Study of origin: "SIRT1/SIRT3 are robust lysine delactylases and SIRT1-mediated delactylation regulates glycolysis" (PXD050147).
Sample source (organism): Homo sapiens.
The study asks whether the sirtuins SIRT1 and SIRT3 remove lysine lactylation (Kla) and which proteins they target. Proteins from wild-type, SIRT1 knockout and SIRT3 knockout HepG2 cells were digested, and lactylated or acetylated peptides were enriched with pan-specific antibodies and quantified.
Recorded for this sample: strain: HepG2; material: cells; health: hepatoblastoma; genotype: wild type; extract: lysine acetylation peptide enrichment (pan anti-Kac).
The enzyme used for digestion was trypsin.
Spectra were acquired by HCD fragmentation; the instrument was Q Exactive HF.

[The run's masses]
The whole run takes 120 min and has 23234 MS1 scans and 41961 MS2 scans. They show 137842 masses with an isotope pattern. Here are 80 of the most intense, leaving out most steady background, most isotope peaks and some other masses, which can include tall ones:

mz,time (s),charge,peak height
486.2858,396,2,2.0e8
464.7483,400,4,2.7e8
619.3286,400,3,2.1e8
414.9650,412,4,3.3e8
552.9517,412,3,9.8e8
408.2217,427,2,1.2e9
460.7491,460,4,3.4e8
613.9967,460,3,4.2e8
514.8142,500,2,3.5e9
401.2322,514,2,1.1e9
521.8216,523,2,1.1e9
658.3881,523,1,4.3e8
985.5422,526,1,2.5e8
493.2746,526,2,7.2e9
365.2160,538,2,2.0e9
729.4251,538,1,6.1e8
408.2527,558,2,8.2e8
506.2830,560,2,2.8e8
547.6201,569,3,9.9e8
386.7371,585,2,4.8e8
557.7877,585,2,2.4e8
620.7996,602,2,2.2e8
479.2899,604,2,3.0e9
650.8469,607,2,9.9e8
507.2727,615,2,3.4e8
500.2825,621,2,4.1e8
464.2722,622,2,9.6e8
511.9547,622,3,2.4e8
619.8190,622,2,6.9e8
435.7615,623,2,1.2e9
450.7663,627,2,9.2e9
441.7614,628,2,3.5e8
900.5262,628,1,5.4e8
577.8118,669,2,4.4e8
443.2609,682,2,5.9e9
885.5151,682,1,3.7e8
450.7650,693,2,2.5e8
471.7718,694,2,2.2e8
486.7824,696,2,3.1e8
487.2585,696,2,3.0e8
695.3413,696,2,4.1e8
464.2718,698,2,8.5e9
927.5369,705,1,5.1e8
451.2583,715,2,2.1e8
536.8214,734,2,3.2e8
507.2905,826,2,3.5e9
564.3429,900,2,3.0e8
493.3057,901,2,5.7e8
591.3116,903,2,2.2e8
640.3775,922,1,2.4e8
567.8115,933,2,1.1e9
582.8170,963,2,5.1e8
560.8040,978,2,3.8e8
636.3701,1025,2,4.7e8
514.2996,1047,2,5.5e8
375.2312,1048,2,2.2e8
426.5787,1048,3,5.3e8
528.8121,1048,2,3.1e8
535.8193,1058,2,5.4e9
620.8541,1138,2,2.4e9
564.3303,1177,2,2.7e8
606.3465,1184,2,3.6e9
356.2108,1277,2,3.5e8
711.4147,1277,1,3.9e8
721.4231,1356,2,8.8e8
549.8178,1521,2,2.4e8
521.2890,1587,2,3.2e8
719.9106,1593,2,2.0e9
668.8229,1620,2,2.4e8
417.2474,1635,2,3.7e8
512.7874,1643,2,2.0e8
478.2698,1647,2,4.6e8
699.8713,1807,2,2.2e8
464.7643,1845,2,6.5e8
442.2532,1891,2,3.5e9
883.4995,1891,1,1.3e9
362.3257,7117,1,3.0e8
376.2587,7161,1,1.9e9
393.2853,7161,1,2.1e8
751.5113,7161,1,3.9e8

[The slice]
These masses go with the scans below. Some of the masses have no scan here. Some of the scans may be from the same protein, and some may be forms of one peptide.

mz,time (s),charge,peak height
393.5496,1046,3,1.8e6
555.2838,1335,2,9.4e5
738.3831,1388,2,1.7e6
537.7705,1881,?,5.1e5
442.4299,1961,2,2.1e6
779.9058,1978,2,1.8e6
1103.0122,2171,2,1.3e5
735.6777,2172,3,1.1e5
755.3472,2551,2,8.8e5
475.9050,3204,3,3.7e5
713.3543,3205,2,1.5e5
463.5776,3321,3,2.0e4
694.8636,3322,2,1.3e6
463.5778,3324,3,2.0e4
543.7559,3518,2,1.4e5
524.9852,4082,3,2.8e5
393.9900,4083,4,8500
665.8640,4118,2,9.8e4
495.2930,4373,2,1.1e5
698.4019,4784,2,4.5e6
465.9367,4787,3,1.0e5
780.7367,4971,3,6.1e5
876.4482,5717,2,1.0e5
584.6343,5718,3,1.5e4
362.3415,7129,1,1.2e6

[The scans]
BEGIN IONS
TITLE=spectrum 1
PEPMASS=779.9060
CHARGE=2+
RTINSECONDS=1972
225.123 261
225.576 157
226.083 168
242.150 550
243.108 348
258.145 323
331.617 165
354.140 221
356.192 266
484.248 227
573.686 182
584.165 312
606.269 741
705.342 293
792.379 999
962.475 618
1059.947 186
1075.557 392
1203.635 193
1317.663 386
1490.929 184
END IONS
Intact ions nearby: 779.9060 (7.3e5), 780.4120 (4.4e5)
Best match: LQNQNYK[+72.0211]GHGLSK
ID confidence: outside chance
Other contenders: none in contention
Protein: Probable tubulin polyglutamylase TTLL9 (TTLL9, Q3SXZ7), if the peptide is right
Explained peaks: 225.123 b2-NH3 | 242.150 b2 | 258.145 internal-GLS | 356.192 b3 | 484.248 b4 | 1075.557 y9 | 1203.635 y10 | 1317.663 y11

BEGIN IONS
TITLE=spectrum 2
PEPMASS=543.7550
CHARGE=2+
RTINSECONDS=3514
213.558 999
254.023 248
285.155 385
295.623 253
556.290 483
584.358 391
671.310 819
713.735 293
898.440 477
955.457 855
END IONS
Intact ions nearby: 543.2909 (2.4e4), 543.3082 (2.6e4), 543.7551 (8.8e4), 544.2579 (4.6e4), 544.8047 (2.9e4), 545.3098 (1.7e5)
Best match: MGGK[+42.0106]DFSFR
ID confidence: secure
Other contenders: none in contention
Protein: Atlastin-3 (ATL3, Q6DD88)
Explained peaks: 285.155 internal-GGK[+42.0106] | 556.290 y4 | 671.310 y5 | 898.440 y7 | 955.457 y8

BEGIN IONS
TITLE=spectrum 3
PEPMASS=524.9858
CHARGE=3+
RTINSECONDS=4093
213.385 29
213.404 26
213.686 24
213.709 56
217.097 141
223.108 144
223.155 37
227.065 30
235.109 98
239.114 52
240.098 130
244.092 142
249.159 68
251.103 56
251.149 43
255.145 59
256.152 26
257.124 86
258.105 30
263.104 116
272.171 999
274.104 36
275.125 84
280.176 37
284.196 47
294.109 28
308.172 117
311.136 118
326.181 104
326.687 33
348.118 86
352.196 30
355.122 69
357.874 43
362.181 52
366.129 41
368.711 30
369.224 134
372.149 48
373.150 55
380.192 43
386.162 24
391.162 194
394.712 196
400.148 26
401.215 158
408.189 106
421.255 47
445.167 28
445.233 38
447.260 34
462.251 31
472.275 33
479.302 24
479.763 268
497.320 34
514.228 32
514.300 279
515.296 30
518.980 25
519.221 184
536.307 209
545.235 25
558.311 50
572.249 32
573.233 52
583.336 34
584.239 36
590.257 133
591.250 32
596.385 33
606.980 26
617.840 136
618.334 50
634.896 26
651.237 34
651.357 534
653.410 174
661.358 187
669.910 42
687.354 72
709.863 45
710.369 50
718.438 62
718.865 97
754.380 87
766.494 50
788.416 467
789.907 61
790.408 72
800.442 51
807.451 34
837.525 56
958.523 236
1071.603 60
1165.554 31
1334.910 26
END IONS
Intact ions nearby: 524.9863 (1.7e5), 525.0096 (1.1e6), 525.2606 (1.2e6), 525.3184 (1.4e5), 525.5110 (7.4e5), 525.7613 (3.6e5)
Best match: HPALFK[+42.0106]AIGVKPPR
ID confidence: secure
Other contenders: none in contention
Protein: Transitional endoplasmic reticulum ATPase (VCP, P55072)
Explained peaks: 249.159 y4(2+) | 255.145 y2-NH3 | 272.171 y2 | 352.196 y3-NH3 | 368.711 b6(2+) | 369.224 y3 | 497.320 y4 | 518.980 prec-H2O(3+) | 596.385 y5 | 653.410 y6 | 669.910 y12(2+) | 718.438 y13(2+) | 766.494 y7 | 807.451 b7 | 837.525 y8

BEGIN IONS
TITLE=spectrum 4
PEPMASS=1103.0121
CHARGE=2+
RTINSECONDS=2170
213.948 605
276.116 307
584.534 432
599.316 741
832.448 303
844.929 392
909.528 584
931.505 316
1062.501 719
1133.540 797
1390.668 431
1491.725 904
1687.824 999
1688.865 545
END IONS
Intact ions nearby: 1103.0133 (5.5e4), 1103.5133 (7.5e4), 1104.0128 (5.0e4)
Best match: GEDSEPVTSK[+42.0106]ASSTSTPEPTR
ID confidence: probable
Other contenders: none in contention
Protein: Protein enabled homolog (ENAH, Q8N8S7)
Explained peaks: 276.116 internal-SST | 599.316 y5 | 1062.501 y10 | 1133.540 y11 | 1390.668 y13 | 1491.725 y14 | 1687.824 y16

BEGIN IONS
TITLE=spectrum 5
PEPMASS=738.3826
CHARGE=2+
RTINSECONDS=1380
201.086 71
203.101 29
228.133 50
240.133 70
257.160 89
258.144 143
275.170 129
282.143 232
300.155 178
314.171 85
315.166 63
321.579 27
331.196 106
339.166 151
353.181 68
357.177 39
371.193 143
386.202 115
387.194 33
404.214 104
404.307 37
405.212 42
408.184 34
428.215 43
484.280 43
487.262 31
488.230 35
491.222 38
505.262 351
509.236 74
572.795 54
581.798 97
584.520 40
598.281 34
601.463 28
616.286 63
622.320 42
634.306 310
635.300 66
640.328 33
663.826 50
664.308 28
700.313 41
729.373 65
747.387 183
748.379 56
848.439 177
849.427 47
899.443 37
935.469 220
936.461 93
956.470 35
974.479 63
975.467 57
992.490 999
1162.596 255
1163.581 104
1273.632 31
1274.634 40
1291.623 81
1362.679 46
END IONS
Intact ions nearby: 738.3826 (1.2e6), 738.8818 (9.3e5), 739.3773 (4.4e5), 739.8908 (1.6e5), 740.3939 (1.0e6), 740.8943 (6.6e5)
Best match: IAEK[+42.0106]GSTIETEQK
ID confidence: secure
Other contenders: none in contention
Protein: Protein enabled homolog (ENAH, Q8N8S7)
Explained peaks: 201.086 internal-AE | 228.133 internal-K[+42.0106]G | 257.160 y2-H2O | 258.144 y2-NH3 | 275.170 y2 | 282.143 internal-EK[+42.0106]-H2O | 300.155 internal-EK[+42.0106] | 314.171 b3 | 315.166 internal-K[+42.0106]GS | 339.166 internal-EK[+42.0106]G-H2O | 353.181 internal-AEK[+42.0106]-H2O | 357.177 internal-EK[+42.0106]G | 371.193 internal-AEK[+42.0106] | 386.202 y3-H2O | 387.194 y3-NH3 | 404.214 y3 | 428.215 internal-AEK[+42.0106]G | 484.280 b4 | 488.230 y4-NH3 | 505.262 y4 | 572.795 y10-H2O(2+) | 581.798 y10(2+) | 616.286 y5-H2O | 634.306 y5 | 729.373 b7 | 747.387 y6 | 848.439 y7 | 935.469 y8 | 974.479 y9-H2O | 975.467 y9-NH3 | 992.490 y9 | 1162.596 y10 | 1273.632 y11-H2O | 1274.634 y11-H2O M+1 | 1291.623 y11 | 1362.679 y12

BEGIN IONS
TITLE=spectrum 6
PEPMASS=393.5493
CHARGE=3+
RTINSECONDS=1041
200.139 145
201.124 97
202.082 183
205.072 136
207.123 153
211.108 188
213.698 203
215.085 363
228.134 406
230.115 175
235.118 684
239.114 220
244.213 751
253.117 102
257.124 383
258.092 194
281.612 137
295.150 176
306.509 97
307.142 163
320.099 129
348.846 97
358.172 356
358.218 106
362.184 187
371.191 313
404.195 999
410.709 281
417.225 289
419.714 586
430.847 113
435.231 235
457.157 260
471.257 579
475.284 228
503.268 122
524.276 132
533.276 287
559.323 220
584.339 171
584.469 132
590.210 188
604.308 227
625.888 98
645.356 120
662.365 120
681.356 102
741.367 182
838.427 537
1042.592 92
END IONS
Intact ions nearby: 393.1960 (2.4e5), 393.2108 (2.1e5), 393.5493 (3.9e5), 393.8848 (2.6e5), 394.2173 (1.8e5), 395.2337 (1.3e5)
Best match: IGK[+42.0106]PHTVPC[+57.0215]K
ID confidence: secure
Other contenders: none in contention
Protein: Small ribosomal subunit protein uS5 (RPS2, P15880)
Explained peaks: 307.142 y2 | 362.184 y6-H2O(2+) | 371.191 y6(2+) | 404.195 y3 | 410.709 y7-H2O(2+) | 419.714 y7(2+) | 435.231 internal-PHTV | 503.268 y4 | 524.276 y9-H2O(2+) | 533.276 y9(2+) | 604.308 y5 | 741.367 y6 | 838.427 y7

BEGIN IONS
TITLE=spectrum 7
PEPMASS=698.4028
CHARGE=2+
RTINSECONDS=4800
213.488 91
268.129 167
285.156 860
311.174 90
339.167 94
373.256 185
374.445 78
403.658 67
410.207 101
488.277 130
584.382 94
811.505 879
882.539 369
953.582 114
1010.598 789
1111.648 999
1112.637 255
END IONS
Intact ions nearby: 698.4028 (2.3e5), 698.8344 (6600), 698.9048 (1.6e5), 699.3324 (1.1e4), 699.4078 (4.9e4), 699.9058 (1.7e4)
Best match: NK[+42.0106]TGAAPIIDVVR
ID confidence: secure
Other contenders: none in contention
Protein: Large ribosomal subunit protein uL15 (RPL27A, P46776)
Explained peaks: 268.129 b2-NH3 | 285.156 b2 | 373.256 y3 | 811.505 y7 | 882.539 y8 | 953.582 y9 | 1010.598 y10 | 1111.648 y11

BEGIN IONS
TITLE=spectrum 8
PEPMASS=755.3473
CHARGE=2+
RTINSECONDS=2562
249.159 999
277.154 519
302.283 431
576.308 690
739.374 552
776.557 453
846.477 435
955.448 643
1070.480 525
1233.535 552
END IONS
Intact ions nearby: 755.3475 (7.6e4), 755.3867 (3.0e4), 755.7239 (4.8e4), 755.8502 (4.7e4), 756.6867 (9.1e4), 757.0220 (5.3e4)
Best match: LYYDTDYGSK[+42.0106]SR
ID confidence: probable
Other contenders: none in contention
Protein: Something about silencing protein 10 (UTP3, Q9NQZ2)
Explained peaks: 249.159 a2 | 277.154 b2 | 576.308 y5 | 739.374 y6 | 955.448 y8 | 1070.480 y9 | 1233.535 y10

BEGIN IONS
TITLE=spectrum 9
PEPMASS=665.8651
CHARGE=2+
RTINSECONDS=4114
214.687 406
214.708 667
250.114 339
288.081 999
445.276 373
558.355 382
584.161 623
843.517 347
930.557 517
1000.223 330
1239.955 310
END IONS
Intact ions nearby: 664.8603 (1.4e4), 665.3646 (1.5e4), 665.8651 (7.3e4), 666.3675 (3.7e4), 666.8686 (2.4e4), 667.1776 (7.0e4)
Best match: GDDLSTAILK[+42.0106]QK
ID confidence: probable
Other contenders: none in contention
Protein: Transitional endoplasmic reticulum ATPase (VCP, P55072)
Explained peaks: 288.081 b3 | 445.276 y3 | 558.355 y4 | 843.517 y7 | 930.557 y8

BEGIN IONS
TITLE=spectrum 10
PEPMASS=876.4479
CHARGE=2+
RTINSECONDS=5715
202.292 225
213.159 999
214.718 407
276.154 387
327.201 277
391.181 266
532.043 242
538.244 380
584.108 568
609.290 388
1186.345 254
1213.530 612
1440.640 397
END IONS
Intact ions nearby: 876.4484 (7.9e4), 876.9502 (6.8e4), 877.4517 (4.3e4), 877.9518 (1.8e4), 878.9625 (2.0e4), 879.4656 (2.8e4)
Best match: VLVGK[+42.0106]NFEDVAFDEK
ID confidence: secure
Other contenders: none in contention
Protein: Protein disulfide-isomerase (P4HB, P07237)
Explained peaks: 213.159 b2 | 276.154 y2 | 327.201 internal-VGK[+42.0106] | 391.181 y3 | 538.244 y4 | 609.290 y5 | 1213.530 y10 | 1440.640 y12

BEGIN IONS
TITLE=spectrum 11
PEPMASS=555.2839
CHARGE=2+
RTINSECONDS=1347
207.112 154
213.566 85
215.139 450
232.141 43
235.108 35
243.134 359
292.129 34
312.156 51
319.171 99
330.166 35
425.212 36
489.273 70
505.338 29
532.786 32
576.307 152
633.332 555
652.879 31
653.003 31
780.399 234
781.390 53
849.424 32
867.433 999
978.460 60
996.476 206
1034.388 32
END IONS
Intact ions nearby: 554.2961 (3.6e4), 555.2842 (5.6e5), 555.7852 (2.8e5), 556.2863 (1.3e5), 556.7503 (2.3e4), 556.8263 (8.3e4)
Best match: IESFGSK[+42.0106]SGR
ID confidence: secure
Other contenders: none in contention
Protein: Peptidyl-prolyl cis-trans isomerase F, mitochondrial (PPIF, P30405)
Explained peaks: 207.112 internal-SF-CO | 215.139 a2 | 232.141 y2 | 235.108 internal-SF | 243.134 b2 | 292.129 internal-SFG | 312.156 b3-H2O | 319.171 y3 | 330.166 b3 | 425.212 y8-H2O(2+) | 489.273 y4 | 576.307 y5 | 633.332 y6 | 780.399 y7 | 849.424 y8-H2O | 867.433 y8 | 978.460 y9-H2O | 996.476 y9

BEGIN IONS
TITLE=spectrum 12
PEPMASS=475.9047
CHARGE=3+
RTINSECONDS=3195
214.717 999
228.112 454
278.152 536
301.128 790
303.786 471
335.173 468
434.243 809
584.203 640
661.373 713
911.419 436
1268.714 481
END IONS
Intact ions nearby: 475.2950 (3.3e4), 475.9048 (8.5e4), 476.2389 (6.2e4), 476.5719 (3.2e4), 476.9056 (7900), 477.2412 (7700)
Best match: YHPGYFGK[+42.0106]VGMK
ID confidence: probable
Other contenders: none in contention
Protein: Large ribosomal subunit protein uL15 (RPL27A, P46776)
Explained peaks: 278.152 y2 | 301.128 b2 | 335.173 y3 | 434.243 y4 | 661.373 y6

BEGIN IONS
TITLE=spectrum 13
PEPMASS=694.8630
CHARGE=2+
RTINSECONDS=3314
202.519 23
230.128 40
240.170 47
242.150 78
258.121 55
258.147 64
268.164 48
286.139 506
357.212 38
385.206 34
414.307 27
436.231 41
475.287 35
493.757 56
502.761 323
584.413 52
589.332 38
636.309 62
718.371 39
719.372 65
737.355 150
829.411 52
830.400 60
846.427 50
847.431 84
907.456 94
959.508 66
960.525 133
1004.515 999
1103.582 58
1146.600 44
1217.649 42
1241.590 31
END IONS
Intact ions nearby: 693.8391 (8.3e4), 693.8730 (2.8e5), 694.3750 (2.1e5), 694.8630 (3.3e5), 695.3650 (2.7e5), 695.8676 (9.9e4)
Best match: ADVVPK[+42.0106]TAENFR
ID confidence: secure
Other contenders: none in contention
Protein: Peptidyl-prolyl cis-trans isomerase F, mitochondrial (PPIF, P30405) (or a close relative)
Explained peaks: 240.170 internal-PK[+42.0106]-CO | 258.147 a3 | 268.164 internal-PK[+42.0106] | 286.139 b3 | 357.212 a4 | 385.206 b4 | 436.231 y3 | 493.757 y8-H2O(2+) | 502.761 y8(2+) | 636.309 y5 | 737.355 y6 | 907.456 y7 | 1004.515 y8 | 1103.582 y9

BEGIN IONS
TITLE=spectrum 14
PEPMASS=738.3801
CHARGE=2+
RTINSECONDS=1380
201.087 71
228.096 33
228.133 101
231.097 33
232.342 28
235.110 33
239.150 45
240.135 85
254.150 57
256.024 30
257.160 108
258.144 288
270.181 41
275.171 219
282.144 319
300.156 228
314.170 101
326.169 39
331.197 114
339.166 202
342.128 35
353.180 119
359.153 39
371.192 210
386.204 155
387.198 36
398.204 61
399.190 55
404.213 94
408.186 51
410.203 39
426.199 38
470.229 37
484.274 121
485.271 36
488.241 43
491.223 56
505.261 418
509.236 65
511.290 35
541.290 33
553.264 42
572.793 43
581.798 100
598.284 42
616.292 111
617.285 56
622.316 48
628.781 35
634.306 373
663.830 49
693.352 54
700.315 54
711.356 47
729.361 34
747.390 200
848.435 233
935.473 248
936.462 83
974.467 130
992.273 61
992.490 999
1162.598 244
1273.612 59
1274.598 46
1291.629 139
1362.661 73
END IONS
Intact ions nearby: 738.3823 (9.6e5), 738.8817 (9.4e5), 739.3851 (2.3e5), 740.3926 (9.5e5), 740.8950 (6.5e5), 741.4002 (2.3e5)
The same precursor as scan 5 and at about the same time. Shared peaks include that scan's y6, y7, y8, y9, y10, y10(2+), y11 and y12.
Best match: IAEK[+42.0106]GSTIETEQK
ID confidence: probable
Other contenders: none in contention
Protein: Protein enabled homolog (ENAH, Q8N8S7)
Explained peaks: 201.087 internal-AE | 228.133 internal-K[+42.0106]G | 231.097 internal-ET | 257.160 y2-H2O | 258.144 y2-NH3 | 275.171 y2 | 282.144 internal-EK[+42.0106]-H2O | 300.156 internal-EK[+42.0106] | 314.170 b3 | 353.180 internal-AEK[+42.0106]-H2O | 359.153 internal-TEQ | 371.192 internal-AEK[+42.0106] | 386.204 y3-H2O | 404.213 y3 | 484.274 b4 | 488.241 y4-NH3 | 505.261 y4 | 541.290 b5 | 572.793 y10-H2O(2+) | 581.798 y10(2+) | 616.292 y5-H2O | 617.285 y5-NH3 | 634.306 y5 | 711.356 b7-H2O | 747.390 y6 | 848.435 y7 | 935.473 y8 | 974.467 y9-H2O | 992.490 y9 | 1162.598 y10 | 1273.612 y11-H2O | 1274.598 y11-NH3 | 1291.629 y11 | 1362.661 y12

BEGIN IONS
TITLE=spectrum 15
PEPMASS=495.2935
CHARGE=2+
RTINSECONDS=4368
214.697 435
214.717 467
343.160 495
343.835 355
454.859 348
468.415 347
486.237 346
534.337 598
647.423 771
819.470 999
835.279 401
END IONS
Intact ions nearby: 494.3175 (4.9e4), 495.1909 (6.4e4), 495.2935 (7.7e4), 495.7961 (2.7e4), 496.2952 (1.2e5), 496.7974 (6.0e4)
Best match: K[+42.0106]GDIFLVR
ID confidence: probable
Other contenders: none in contention
Protein: Transitional endoplasmic reticulum ATPase (VCP, P55072)
Explained peaks: 343.160 b3 | 534.337 y4 | 647.423 y5 | 819.470 y7

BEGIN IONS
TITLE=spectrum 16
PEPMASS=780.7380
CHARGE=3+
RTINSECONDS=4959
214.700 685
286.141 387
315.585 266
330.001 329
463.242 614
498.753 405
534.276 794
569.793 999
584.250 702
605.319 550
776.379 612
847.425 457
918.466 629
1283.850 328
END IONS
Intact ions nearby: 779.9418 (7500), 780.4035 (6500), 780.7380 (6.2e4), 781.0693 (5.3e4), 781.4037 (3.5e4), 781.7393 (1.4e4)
Best match: DK[+42.0106]LAQQQAAAAAAAAAAASQQGSAK
ID confidence: favoured
Other contenders: [+42.0106]-DKLAQQQAAAAAAAAAAASQQGSAK [outside chance]
Protein: F-box-like/WD repeat-containing protein TBL1XR1 (TBL1XR1, Q9BZK7)
Explained peaks (best match): 286.141 b2 | 463.242 b8(2+) | 498.753 b9(2+) | 534.276 b10(2+) | 569.793 b11(2+) | 605.319 b12(2+) | 776.379 y8 | 847.425 y9 | 918.466 y10

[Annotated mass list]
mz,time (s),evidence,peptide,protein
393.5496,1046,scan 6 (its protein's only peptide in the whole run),IGK[+42.0106]PHTVPC[+57.0215]K,RPS2 (rests on one peptide)
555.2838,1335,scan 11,IESFGSK[+42.0106]SGR,PPIF
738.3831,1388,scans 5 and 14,IAEK[+42.0106]GSTIETEQK,ENAH
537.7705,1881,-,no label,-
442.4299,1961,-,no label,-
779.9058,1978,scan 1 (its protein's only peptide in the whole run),LQNQNYK[+72.0211]GHGLSK (only a guess),"TTLL9, if the peptide is right (rests on one peptide)"
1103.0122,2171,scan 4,GEDSEPVTSK[+42.0106]ASSTSTPEPTR,ENAH
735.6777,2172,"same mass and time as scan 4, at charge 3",GEDSEPVTSK[+42.0106]ASSTSTPEPTR,ENAH
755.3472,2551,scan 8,LYYDTDYGSK[+42.0106]SR,UTP3
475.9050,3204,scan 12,YHPGYFGK[+42.0106]VGMK,RPL27A
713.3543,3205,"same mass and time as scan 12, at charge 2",YHPGYFGK[+42.0106]VGMK,RPL27A
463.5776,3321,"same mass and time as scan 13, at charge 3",ADVVPK[+42.0106]TAENFR,PPIF (or a close relative)
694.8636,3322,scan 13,ADVVPK[+42.0106]TAENFR,PPIF (or a close relative)
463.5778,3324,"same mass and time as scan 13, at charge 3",ADVVPK[+42.0106]TAENFR,PPIF (or a close relative)
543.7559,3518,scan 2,MGGK[+42.0106]DFSFR,ATL3
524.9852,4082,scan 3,HPALFK[+42.0106]AIGVKPPR,VCP
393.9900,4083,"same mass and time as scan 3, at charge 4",HPALFK[+42.0106]AIGVKPPR,VCP
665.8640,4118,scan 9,GDDLSTAILK[+42.0106]QK,VCP
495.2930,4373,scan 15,K[+42.0106]GDIFLVR,VCP
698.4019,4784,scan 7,NK[+42.0106]TGAAPIIDVVR,RPL27A
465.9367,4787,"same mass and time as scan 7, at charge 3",NK[+42.0106]TGAAPIIDVVR,RPL27A
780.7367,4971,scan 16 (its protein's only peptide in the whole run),DK[+42.0106]LAQQQAAAAAAAAAAASQQGSAK (site uncertain),TBL1XR1 (rests on one peptide)
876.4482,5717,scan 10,VLVGK[+42.0106]NFEDVAFDEK,P4HB
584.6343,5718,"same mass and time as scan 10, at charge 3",VLVGK[+42.0106]NFEDVAFDEK,P4HB
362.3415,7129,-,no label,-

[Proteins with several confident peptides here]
- Scans 3, 9 and 15: 3 peptides of Transitional endoplasmic reticulum ATPase (VCP, P55072). These scans cover residues 9-20, 148-155 and 226-239 of its 806 residues.
- Scans 4, 5 and 14: 2 peptides of Protein enabled homolog (ENAH, Q8N8S7). These scans cover residues 458-470 and 474-494 of its 591 residues.
- Scans 7 and 12: 2 peptides of Large ribosomal subunit protein uL15 (RPL27A, P46776). These scans cover residues 48-59 and 93-105 of its 148 residues.
- Scans 11 and 13: 2 peptides of Peptidyl-prolyl cis-trans isomerase F, mitochondrial (PPIF, P30405). These scans cover residues 68-79 and 184-193 of its 207 residues. 1 of the peptides could also come from a close relative.